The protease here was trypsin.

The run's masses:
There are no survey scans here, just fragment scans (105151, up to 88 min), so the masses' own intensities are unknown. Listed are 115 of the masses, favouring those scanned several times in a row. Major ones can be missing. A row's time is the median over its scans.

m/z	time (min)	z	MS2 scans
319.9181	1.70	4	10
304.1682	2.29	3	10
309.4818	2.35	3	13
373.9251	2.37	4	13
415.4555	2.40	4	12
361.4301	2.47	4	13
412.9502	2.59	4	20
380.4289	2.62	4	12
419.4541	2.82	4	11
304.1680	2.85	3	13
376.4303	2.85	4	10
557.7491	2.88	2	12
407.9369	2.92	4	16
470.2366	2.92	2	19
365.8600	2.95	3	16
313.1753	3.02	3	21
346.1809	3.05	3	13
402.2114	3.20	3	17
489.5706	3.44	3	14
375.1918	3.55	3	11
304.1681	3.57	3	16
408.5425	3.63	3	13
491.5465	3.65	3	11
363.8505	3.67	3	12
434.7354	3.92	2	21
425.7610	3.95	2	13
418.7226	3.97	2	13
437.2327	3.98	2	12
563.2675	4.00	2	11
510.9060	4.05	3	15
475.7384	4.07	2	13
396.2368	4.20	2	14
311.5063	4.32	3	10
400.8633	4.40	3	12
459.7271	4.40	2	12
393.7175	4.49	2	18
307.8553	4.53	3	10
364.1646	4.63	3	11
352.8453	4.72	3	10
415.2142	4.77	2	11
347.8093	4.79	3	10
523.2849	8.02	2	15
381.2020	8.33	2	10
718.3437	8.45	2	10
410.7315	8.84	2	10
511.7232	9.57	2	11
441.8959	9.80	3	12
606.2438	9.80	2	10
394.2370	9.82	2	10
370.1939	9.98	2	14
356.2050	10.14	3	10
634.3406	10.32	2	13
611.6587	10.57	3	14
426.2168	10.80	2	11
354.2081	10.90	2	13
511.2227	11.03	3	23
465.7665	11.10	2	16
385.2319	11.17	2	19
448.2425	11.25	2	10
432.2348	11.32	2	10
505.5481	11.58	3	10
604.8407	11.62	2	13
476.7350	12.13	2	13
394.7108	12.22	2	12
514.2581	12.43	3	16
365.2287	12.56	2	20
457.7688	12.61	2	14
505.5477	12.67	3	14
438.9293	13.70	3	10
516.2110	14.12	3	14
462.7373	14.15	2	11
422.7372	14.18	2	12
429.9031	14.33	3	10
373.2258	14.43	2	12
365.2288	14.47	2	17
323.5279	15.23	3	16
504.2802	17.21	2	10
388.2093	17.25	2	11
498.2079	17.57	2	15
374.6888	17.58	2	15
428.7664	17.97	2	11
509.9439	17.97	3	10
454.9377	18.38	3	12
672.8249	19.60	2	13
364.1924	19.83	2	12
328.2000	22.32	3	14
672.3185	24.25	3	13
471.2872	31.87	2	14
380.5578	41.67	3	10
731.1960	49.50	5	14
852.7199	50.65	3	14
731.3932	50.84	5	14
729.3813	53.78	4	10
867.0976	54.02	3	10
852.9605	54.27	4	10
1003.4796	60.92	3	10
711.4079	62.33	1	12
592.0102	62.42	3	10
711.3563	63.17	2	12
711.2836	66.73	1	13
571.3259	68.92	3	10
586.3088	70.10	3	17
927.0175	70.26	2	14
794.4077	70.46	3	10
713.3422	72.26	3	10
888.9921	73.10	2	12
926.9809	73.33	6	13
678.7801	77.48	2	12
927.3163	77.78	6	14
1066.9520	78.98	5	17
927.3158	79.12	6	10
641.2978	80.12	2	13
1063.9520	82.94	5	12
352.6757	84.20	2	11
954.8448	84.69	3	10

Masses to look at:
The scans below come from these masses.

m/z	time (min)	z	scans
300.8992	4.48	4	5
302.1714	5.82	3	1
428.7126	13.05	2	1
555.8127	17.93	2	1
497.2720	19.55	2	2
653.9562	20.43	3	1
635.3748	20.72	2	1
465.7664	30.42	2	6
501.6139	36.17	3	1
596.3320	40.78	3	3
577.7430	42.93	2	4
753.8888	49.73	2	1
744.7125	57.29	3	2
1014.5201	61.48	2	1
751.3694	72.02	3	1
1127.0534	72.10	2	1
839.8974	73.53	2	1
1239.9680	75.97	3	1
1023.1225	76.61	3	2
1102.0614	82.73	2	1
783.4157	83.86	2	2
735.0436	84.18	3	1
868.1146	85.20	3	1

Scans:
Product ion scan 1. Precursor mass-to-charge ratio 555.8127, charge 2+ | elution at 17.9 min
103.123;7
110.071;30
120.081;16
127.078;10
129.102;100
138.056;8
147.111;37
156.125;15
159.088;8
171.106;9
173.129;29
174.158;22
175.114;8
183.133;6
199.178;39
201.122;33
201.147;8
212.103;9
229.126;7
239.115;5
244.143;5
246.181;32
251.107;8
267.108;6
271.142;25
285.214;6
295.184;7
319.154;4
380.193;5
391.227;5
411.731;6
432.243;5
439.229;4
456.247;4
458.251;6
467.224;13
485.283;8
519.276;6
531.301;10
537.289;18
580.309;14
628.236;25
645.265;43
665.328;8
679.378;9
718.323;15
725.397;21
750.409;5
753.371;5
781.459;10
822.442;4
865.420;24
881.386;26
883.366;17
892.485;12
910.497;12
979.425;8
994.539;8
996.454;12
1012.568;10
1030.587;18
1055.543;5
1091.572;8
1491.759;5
Proposed peptides:
* SIEHLVADVK 0.99
Peaks accounted for:
147.111  y1
246.181  y2
432.243  y4
781.459  y7
391.227  y7++
910.497  y8
201.122  b2
467.224  b4
580.309  b5
679.378  b6
750.409  b7
129.102  y1-H2O
892.485  y8-H2O
173.129  a2
439.229  a4
380.193  IEH internal
110.071  imm. H

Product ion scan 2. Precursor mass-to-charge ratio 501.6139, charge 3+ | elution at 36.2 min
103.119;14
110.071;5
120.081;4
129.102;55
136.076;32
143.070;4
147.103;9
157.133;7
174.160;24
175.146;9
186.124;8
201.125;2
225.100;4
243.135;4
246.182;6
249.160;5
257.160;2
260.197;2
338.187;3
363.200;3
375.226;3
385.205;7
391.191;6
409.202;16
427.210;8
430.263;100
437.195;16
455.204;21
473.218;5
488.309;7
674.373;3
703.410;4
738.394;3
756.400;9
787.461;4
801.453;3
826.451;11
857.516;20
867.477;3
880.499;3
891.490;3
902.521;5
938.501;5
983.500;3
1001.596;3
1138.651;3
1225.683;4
Proposed peptides:
* YLSHVEATILEVK at M+1 0.95
Peaks accounted for:
246.182  y2
375.226  y3
488.309  y4
902.521  y8
1001.596  y9
1138.651  y10
1225.683  y11
129.102  y1-H2O
249.160  a2
110.071  imm. H
136.076  imm. Y

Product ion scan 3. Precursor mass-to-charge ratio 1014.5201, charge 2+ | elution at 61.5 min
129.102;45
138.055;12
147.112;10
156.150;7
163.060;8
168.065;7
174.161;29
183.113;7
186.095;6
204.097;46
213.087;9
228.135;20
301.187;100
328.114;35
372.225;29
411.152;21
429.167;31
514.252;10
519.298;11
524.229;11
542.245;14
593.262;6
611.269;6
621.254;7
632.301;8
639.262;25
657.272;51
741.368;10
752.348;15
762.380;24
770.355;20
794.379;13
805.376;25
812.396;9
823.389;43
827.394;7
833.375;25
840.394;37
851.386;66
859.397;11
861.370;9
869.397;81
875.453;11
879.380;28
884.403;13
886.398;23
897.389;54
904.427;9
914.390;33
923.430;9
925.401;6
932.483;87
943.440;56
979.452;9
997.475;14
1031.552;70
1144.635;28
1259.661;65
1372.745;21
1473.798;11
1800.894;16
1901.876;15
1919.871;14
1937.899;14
Proposed peptides:
* INPDDTIDIVGLNEFAPGK 0.99
Peaks accounted for:
147.112  y1
301.187  y3
372.225  y4
519.298  y5
762.380  y7
875.453  y8
932.483  y9
1031.552  y10
1144.635  y11
1259.661  y12
1372.745  y13
1473.798  y14
1800.894  y17
228.135  b2
884.403  b8
997.475  b9
129.102  y1-H2O
639.262  b6-NH3
752.348  b7-NH3
328.114  PDD internal
542.245  PDDTI internal
657.272  PDDTID internal

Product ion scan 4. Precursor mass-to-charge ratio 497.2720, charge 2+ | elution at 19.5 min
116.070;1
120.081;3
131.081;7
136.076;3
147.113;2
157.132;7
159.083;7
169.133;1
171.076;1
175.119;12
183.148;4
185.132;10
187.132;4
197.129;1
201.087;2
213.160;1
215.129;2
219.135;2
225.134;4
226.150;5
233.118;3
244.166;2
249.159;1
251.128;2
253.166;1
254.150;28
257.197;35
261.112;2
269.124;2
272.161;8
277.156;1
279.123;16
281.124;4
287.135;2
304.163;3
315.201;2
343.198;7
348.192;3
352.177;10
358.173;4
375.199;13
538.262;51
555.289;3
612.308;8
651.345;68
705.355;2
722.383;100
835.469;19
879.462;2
Proposed peptides:
* GTIALYAER 0.99
Peaks accounted for:
175.119  y1
304.163  y2
375.199  y3
538.262  y4
651.345  y5
722.383  y6
835.469  y7
272.161  b3
343.198  b4
287.135  y2-NH3
358.173  y3-NH3
705.355  y6-NH3
254.150  b3-H2O
131.081  a2
244.166  a3
315.201  a4
201.087  AE internal
249.159  LY-CO internal
277.156  LY internal
348.192  ALY internal
136.076  imm. Y

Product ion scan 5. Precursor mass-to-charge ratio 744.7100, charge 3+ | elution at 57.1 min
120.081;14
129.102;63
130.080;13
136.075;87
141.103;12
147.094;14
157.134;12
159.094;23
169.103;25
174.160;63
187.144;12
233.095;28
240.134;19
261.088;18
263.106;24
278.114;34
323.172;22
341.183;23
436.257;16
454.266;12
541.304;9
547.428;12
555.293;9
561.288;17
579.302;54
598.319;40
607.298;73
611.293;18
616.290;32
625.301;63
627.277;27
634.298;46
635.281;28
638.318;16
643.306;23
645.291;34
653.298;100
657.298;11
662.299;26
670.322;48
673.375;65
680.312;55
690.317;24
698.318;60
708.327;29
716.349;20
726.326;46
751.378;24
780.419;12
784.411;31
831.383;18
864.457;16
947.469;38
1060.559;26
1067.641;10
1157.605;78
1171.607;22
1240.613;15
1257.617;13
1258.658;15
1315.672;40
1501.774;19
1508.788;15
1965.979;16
Proposed peptides:
* YNPAATIWGTPLYWGHAVSK 0.99
Peaks accounted for:
541.304  y5
598.319  y6
784.411  y7
947.469  y8
1060.559  y9
1157.605  y10
579.302  y10++
1258.658  y11
1315.672  y12
1501.774  y13
751.378  y13++
278.114  b2
129.102  y1-H2O
261.088  b2-NH3
240.134  PAA internal
341.183  PAAT internal
454.266  PAATI internal
136.075  imm. Y
159.094  imm. W

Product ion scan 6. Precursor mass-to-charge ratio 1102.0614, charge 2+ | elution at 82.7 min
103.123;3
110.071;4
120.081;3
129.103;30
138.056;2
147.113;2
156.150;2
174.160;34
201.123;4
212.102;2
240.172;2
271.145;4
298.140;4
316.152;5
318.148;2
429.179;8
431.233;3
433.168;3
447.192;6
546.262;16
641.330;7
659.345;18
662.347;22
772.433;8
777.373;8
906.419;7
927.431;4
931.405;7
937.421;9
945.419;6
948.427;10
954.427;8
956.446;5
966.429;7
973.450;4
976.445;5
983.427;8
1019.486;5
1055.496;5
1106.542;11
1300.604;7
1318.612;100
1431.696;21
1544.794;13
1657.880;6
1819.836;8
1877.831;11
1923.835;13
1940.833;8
Proposed peptides:
* DLSMVILLPDSIEDESTGLR 0.99
Peaks accounted for:
662.347  y6
777.373  y7
906.419  y8
1019.486  y9
1106.542  y10
1318.612  y12
1431.696  y13
1544.794  y14
1657.880  y15
316.152  b3
447.192  b4
546.262  b5
659.345  b6
772.433  b7
1300.604  y12-H2O
298.140  b3-H2O
429.179  b4-H2O
641.330  b6-H2O
201.123  a2
318.148  SMV internal
431.233  LSMV internal

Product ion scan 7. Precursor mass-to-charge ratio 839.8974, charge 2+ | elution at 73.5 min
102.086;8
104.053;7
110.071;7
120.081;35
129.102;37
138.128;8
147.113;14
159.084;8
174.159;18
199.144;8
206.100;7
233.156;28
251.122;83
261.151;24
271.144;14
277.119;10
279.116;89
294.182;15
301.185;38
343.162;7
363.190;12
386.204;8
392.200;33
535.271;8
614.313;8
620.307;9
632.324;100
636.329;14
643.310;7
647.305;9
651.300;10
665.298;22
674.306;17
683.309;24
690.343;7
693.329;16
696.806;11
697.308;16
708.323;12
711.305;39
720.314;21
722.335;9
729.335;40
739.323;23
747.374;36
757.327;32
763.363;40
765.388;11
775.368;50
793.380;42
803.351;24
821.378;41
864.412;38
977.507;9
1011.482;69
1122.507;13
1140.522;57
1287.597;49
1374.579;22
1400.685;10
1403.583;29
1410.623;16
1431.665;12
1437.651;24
Proposed peptides:
* MFLFEFTMPTASEK 0.99
Peaks accounted for:
147.113  y1
363.190  y3
535.271  y5
632.324  y6
763.363  y7
864.412  y8
1011.482  y9
1140.522  y10
1287.597  y11
1400.685  y12
279.116  b2
392.200  b3
129.102  y1-H2O
614.313  y6-H2O
1122.507  y10-H2O
251.122  a2
277.119  FE internal
104.053  imm. M
120.081  imm. F

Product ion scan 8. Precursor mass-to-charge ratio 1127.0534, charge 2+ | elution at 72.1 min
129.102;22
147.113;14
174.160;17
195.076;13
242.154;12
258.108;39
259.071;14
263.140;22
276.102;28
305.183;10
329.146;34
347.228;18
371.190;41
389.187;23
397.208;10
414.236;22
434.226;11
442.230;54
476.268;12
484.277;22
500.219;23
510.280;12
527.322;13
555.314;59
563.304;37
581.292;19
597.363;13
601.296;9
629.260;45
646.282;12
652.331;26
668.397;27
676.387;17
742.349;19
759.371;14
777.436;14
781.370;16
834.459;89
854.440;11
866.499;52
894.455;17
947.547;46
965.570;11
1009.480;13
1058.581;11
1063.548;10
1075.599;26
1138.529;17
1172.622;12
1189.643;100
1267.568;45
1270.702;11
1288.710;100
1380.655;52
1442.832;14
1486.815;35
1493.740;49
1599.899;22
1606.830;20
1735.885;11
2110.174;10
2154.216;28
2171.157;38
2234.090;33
Proposed peptides:
* QM[Oxidation]IQEIIIEEDLEAFEASK at M+1 0.99
Peaks accounted for:
147.113  y1
305.183  y3
434.226  y4
581.292  y5
652.331  y6
781.370  y7
894.455  y8
1009.480  y9
1138.529  y10
1267.568  y11
1380.655  y12
1493.740  y13
1606.830  y14
1735.885  y15
276.102  b2
389.187  b3
646.282  b5
759.371  b6
129.102  y1-H2O
259.071  b2-NH3
500.219  b4-NH3
629.260  b5-NH3
742.349  b6-NH3
854.440  b7-H2O
484.277  IQEI internal

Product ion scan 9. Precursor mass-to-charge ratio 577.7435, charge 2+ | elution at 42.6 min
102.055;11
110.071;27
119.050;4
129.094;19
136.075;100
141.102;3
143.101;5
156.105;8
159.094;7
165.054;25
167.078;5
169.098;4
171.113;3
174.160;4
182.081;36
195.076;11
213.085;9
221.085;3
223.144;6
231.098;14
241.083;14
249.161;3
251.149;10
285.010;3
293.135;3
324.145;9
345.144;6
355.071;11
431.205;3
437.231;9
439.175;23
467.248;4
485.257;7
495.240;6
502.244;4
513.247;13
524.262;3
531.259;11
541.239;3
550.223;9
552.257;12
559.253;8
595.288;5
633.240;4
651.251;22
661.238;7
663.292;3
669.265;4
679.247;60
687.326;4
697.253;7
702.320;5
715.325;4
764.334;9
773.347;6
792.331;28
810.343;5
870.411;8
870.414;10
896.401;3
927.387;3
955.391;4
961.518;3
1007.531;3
Proposed peptides:
* EEDWHLYY 0.50
* EEDWHIYY 0.50
These differ only by I and L, which have the same mass.
Peaks accounted for (first sequence):
182.081  y1
345.144  y2
595.288  y4
896.401  y6
697.253  b5
810.343  b6
241.083  b2-H2O
679.247  b5-H2O
792.331  b6-H2O
955.391  b7-H2O
102.055  a1
231.098  a2
669.265  a5
251.149  HL internal
324.145  WH internal
437.231  WHL internal
439.175  DWH internal
552.257  DWHL internal
110.071  imm. H
136.075  imm. Y
159.094  imm. W

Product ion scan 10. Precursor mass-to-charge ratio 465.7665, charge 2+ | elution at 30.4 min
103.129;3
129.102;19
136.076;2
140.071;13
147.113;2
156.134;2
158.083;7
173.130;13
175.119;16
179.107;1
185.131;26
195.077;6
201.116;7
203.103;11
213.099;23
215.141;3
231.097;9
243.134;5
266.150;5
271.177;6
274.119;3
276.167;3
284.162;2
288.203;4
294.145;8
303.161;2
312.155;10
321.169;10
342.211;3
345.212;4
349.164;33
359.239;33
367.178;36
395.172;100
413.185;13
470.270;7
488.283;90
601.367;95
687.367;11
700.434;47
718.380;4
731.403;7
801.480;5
Proposed peptides:
* ETVIEALR 0.99
Peaks accounted for:
175.119  y1
288.203  y2
359.239  y3
488.283  y4
601.367  y5
700.434  y6
801.480  y7
231.097  b2
271.177  y2-NH3
342.211  y3-NH3
470.270  y4-H2O
312.155  b3-H2O
203.103  a2
215.141  IE-CO internal
243.134  IE internal

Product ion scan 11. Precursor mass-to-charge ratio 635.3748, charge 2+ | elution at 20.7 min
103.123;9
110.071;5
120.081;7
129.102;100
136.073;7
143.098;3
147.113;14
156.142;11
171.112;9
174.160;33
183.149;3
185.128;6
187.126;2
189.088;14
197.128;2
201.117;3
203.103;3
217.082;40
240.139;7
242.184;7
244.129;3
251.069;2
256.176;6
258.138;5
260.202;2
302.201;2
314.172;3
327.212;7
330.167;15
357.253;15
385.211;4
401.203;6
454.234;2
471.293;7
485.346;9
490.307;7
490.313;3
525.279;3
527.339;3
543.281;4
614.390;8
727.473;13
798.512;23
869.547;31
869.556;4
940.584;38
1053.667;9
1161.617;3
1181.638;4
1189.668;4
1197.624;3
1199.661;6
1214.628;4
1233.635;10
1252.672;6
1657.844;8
Proposed peptides:
* SEIAAAIEKPLK 0.99
Peaks accounted for:
147.113  y1
357.253  y3
485.346  y4
614.390  y5
727.473  y6
798.512  y7
869.547  y8
940.584  y9
1053.667  y10
527.339  y10++
217.082  b2
330.167  b3
401.203  b4
543.281  b6
129.102  y1-H2O
454.234  b5-H2O
189.088  a2
185.128  IA internal
314.172  EIA internal
385.211  EIAA internal

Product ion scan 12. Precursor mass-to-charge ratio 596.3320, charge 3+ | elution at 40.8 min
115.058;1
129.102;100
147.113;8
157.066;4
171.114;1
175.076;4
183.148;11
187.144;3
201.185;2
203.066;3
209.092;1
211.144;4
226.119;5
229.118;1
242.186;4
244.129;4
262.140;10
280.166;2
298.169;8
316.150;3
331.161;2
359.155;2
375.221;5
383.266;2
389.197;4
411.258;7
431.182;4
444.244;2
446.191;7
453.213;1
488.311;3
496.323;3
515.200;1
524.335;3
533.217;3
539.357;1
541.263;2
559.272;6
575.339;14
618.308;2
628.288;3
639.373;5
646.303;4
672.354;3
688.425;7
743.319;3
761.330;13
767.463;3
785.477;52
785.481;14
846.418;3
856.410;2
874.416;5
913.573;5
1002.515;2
Proposed peptides:
* SDKDSLDLKPISLLDK 0.99
Peaks accounted for:
147.113  y1
262.140  y2
375.221  y3
488.311  y4
575.339  y5
688.425  y6
785.477  y7
913.573  y8
203.066  b2
331.161  b3
446.191  b4
533.217  b5
646.303  b6
761.330  b7
874.416  b8
1002.515  b9
129.102  y1-H2O
244.129  y2-H2O
767.463  y7-H2O
628.288  b6-H2O
743.319  b7-H2O
856.410  b8-H2O
618.308  a6
846.418  a8
183.148  PI-CO internal
211.144  PI internal
229.118  LD internal
242.186  LK internal
316.150  DSL internal
359.155  DKD internal
411.258  PISL internal
444.244  KDSL internal
639.373  PISLLD internal

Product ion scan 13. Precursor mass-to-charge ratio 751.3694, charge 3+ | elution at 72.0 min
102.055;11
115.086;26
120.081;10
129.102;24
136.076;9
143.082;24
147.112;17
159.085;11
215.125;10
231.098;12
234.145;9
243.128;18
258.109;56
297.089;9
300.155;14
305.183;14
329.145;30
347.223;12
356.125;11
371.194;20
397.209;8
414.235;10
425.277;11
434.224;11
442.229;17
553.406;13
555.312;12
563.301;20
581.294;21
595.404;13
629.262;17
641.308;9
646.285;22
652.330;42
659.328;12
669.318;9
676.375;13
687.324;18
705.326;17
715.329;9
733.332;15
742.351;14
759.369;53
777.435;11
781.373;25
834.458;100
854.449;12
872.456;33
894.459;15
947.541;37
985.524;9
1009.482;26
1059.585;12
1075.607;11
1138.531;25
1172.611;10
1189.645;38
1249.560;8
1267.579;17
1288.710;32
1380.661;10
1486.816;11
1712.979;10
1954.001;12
Proposed peptides:
* QM[Oxidation]IQEIIIEEDLEAFEASK 0.99
Peaks accounted for:
147.112  y1
234.145  y2
305.183  y3
434.224  y4
581.294  y5
652.330  y6
781.373  y7
894.459  y8
1009.482  y9
1138.531  y10
1267.579  y11
1380.661  y12
646.285  b5
759.369  b6
872.456  b7
129.102  y1-H2O
1249.560  y11-H2O
629.262  b5-NH3
742.351  b6-NH3
854.449  b7-H2O
371.194  IQE internal
102.055  imm. E
120.081  imm. F

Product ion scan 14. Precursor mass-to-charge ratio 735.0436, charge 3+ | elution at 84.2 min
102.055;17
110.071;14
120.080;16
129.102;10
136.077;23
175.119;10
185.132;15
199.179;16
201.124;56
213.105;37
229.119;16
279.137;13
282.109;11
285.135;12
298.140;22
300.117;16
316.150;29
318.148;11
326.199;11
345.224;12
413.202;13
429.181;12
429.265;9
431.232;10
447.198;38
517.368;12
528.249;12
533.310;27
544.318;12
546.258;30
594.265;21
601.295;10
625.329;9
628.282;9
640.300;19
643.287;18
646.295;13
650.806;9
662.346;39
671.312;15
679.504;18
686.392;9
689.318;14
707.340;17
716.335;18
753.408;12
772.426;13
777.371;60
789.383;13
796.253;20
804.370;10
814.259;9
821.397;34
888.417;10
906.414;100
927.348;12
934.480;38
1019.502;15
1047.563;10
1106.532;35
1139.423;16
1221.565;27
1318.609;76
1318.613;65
The same neutral mass as scan 6, in a different charge state. The peaks in common include that scan's b5, b7, y6, y7, y8, y9, y10 and y12.
Proposed peptides:
* DLSMVILLPDSIEDESTGLR 0.99
Peaks accounted for:
175.119  y1
345.224  y3
533.310  y5
662.346  y6
777.371  y7
906.414  y8
1019.502  y9
1106.532  y10
1221.565  y11
1318.613  y12
229.119  b2
316.150  b3
546.258  b5
772.426  b7
650.806  y12-H2O++
707.340  y13-H2O++
298.140  b3-H2O
429.181  b4-H2O
528.249  b5-H2O
201.124  a2
282.109  PDS-H2O internal
300.117  PDS internal
318.148  SMV internal
413.202  LPDS internal
431.232  LSMV internal
102.055  imm. E

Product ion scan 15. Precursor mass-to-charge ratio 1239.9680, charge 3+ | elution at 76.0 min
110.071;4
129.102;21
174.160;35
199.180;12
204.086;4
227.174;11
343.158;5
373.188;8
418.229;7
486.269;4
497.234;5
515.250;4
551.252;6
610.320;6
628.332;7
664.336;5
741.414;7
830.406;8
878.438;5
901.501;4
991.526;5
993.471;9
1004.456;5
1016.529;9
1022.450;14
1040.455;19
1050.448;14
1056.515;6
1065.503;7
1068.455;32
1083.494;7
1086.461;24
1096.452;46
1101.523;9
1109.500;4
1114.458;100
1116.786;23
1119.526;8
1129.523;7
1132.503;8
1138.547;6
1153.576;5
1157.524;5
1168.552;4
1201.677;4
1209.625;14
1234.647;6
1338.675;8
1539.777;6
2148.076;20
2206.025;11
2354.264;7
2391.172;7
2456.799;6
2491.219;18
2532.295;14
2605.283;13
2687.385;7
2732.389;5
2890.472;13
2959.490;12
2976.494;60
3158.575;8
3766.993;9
Proposed peptides:
* LILGGDATPFQLTNEPLDLEEIQGHDLQEIAEAK 0.90
Peaks accounted for:
418.229  y4
901.501  y8
1016.529  y9
1153.576  y10
1338.675  y12
2148.076  y19
2391.172  y21
2605.283  y23
1539.777  y27++
227.174  b2
741.414  b8
129.102  y1-H2O
2959.490  y26-H2O
2491.219  b23-NH3
199.180  a2
110.071  imm. H

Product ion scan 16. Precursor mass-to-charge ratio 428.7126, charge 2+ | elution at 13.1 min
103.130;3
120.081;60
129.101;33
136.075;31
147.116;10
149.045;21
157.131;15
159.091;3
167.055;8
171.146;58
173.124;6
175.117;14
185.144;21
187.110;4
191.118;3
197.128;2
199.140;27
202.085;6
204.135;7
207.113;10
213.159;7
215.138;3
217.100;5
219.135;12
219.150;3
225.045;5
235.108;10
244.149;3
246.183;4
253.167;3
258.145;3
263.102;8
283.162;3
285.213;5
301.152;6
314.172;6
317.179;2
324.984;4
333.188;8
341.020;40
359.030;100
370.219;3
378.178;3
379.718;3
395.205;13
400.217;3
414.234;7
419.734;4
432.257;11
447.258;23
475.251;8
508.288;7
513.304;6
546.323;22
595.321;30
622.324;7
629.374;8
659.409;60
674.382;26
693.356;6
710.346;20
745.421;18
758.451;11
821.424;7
Proposed peptides:
* YAFN[Deamidated]GVGK 0.60
Peaks accounted for:
204.135  y2
475.251  y5
622.324  y6
693.356  y7
235.108  b2
129.101  y1-H2O
187.110  y2-NH3
217.100  b2-H2O
207.113  a2
120.081  imm. F
136.075  imm. Y

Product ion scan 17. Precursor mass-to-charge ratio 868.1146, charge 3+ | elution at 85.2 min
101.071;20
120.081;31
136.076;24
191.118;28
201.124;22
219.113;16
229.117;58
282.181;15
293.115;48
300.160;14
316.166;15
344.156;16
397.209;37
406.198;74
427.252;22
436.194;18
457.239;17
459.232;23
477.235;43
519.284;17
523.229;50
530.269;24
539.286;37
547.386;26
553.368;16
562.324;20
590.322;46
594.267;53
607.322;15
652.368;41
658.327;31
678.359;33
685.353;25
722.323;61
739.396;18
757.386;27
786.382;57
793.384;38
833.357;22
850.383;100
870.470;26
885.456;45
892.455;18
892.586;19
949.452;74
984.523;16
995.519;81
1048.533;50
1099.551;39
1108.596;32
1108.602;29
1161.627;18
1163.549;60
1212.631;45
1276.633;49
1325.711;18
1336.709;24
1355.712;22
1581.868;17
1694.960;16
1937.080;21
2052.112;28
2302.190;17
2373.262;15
Proposed peptides:
* AFPLADAALSQQILDVVQQASNM[Oxidation]R 0.99
Peaks accounted for:
436.194  y3
523.229  y4
594.267  y5
722.323  y6
850.383  y7
949.452  y8
1163.549  y10
1276.633  y11
219.113  b2
316.166  b3
757.386  b8
870.470  b9
459.232  y4-CH4SO
530.269  y5-CH4SO
658.327  y6-CH4SO
786.382  y7-CH4SO
833.357  y7-NH3
885.456  y8-CH4SO
984.523  y9-CH4SO
1099.551  y10-CH4SO
1212.631  y11-CH4SO
1325.711  y12-CH4SO
191.118  a2
282.181  PLA internal
344.156  SQQ internal
397.209  PLAD internal
427.252  LDVV internal
457.239  LSQQ internal
539.286  PLADAA internal
101.071  imm. Q
120.081  imm. F
Likely also present: LDASYDLELLLGHLGVVDAFQQGK, charge 3, m/z 867.79; its peaks: b2 229.117, y5 607.322, y6 678.359, y7 793.384, y8 892.455, y11 1161.627, y13 1355.712, y15 1581.868, y16 1694.960, y18 1937.080, y19 2052.112

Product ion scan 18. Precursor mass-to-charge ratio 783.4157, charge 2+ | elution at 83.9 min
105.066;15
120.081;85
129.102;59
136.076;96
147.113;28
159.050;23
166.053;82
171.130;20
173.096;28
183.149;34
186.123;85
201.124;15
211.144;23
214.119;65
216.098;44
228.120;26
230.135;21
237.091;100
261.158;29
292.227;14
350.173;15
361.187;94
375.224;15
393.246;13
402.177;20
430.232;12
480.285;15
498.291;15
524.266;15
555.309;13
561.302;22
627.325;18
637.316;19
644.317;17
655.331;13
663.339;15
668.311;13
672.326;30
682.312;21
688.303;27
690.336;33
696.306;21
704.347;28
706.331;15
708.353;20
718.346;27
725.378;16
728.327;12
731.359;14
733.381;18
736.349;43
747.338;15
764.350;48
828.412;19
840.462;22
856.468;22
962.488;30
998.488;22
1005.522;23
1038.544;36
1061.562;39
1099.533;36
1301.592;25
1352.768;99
Proposed peptides:
* NVFISPLSISSALAM[Oxidation] 0.95
* NVFLSPLSLSSALAM[Oxidation] 0.05
These differ only by I and L, which have the same mass.
Peaks accounted for (first sequence):
166.053  y1
237.091  y2
350.173  y3
708.353  y7
1005.522  y10
214.119  b2
361.187  b3
561.302  b5
690.336  y7-H2O
840.462  b8-H2O
186.123  a2
498.291  PLSIS internal
120.081  imm. F

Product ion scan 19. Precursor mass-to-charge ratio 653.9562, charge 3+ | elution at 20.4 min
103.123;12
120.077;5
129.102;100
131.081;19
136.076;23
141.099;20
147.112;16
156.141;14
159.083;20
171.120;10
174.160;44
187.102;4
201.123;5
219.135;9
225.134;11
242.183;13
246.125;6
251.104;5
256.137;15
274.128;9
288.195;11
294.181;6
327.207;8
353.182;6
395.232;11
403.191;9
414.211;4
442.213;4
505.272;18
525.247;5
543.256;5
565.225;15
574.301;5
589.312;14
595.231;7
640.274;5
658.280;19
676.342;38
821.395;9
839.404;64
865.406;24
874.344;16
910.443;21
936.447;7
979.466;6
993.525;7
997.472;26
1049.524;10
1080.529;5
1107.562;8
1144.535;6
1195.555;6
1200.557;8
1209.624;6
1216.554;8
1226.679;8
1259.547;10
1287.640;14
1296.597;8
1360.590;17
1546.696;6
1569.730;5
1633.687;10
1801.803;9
Proposed peptides:
* GTPASWTDM[Oxidation]SAYSGHTFK 0.99
Peaks accounted for:
147.112  y1
294.181  y2
395.232  y3
589.312  y5
676.342  y6
839.404  y7
910.443  y8
997.472  y9
1259.547  y11
1360.590  y12
1633.687  y14
1801.803  y16
129.102  y1-H2O
821.395  y7-H2O
979.466  y9-H2O
131.081  a2
543.256  PASWT internal
658.280  PASWTD internal
136.076  imm. Y

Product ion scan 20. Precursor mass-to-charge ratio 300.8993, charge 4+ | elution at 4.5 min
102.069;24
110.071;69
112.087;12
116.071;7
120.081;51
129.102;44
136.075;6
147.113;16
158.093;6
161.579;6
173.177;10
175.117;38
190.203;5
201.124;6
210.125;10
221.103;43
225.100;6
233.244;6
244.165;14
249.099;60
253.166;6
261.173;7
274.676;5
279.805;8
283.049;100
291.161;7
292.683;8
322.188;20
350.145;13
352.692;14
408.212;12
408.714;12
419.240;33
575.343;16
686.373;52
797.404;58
Proposed peptides:
* EHTEERPFR 0.99
Peaks accounted for:
175.117  y1
322.188  y2
419.240  y3
210.125  y3++
575.343  y4
352.692  y5++
249.099  b4++
158.093  y1-NH3
686.373  y5-H2O
408.212  y6-H2O++
350.145  b3-H2O
110.071  imm. H
112.087  imm. R-NH3
120.081  imm. F
408.714  y6-H2O++ M+1

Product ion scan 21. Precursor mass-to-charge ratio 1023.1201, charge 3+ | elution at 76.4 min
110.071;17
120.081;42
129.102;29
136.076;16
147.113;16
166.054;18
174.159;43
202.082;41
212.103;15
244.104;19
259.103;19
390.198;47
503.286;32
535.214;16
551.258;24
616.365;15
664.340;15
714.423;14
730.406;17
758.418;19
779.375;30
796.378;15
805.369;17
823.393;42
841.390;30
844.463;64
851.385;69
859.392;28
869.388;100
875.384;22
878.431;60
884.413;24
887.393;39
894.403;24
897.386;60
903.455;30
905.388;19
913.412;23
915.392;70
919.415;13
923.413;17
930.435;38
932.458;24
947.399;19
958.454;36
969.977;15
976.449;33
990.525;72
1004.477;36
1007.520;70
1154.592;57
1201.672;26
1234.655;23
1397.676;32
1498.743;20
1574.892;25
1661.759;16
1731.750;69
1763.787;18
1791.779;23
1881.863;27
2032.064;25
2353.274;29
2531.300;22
Proposed peptides:
* NSGFEGPWGAASNM[Oxidation]FTNEFYNNLLNEK 0.98
Peaks accounted for:
147.113  y1
390.198  y3
503.286  y4
616.365  y5
730.406  y6
844.463  y7
1007.520  y8
1154.592  y9
1397.676  y11
1498.743  y12
823.393  y13++
202.082  b2
259.103  b3
535.214  b5
875.384  b8
129.102  y1-H2O
120.081  imm. F
136.076  imm. Y

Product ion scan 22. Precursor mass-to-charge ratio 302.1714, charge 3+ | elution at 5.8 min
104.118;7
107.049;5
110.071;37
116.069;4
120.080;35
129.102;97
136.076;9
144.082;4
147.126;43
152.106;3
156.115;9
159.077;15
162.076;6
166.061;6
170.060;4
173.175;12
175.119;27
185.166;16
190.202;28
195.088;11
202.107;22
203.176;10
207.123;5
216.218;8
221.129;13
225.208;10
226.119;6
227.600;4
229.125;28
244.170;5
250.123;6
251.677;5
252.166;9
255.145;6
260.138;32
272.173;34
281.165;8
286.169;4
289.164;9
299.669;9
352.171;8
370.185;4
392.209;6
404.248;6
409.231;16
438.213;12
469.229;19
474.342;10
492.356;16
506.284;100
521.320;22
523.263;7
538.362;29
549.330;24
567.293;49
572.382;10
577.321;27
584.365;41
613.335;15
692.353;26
Proposed peptides:
* VLDAPHPR 0.99
Peaks accounted for:
175.119  y1
272.173  y2
409.231  y3
506.284  y4
577.321  y5
289.164  y5++
692.353  y6
255.145  y2-NH3
392.209  y3-NH3
185.166  a2
110.071  imm. H

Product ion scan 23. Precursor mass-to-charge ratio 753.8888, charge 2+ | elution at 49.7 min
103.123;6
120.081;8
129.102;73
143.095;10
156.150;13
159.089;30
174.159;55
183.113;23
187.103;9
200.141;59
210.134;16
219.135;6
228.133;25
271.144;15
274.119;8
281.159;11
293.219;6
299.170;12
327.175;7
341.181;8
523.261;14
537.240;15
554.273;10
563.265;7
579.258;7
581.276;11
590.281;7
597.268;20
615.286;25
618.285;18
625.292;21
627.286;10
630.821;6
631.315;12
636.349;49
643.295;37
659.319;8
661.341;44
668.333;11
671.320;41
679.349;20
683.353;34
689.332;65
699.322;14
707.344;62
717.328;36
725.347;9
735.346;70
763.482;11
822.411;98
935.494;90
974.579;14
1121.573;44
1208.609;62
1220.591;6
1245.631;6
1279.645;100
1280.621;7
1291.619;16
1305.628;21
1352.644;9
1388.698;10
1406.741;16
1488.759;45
Proposed peptides:
* QVASWIADIQYGR 0.99
Peaks accounted for:
523.261  y4
636.349  y5
822.411  y7
935.494  y8
1121.573  y9
1208.609  y10
1279.645  y11
228.133  b2
299.170  b3
631.315  y11-H2O++
281.159  b3-H2O
554.273  b5-H2O
668.333  b6-NH3
200.141  a2
159.089  imm. W

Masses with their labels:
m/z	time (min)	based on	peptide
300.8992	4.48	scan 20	EHTEERPFR
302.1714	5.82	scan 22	VLDAPHPR
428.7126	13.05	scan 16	YAFN[Deamidated]GVGK (uncertain)
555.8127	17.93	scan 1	SIEHLVADVK
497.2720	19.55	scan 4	GTIALYAER
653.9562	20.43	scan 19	GTPASWTDM[Oxidation]SAYSGHTFK
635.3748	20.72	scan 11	SEIAAAIEKPLK
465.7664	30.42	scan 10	ETVIEALR
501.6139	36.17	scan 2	YLSHVEATILEVK at M+1
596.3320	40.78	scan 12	SDKDSLDLKPISLLDK
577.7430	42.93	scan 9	EEDWHLYY (I or L uncertain)
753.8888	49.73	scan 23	QVASWIADIQYGR
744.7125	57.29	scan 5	YNPAATIWGTPLYWGHAVSK
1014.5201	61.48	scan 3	INPDDTIDIVGLNEFAPGK
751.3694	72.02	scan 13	QM[Oxidation]IQEIIIEEDLEAFEASK
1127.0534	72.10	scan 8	QM[Oxidation]IQEIIIEEDLEAFEASK at M+1
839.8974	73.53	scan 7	MFLFEFTMPTASEK
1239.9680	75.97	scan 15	LILGGDATPFQLTNEPLDLEEIQGHDLQEIAEAK
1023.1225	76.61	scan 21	NSGFEGPWGAASNM[Oxidation]FTNEFYNNLLNEK
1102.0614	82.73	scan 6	DLSMVILLPDSIEDESTGLR
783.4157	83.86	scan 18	NVFISPLSISSALAM[Oxidation]
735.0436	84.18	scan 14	DLSMVILLPDSIEDESTGLR
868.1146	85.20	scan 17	AFPLADAALSQQILDVVQQASNM[Oxidation]R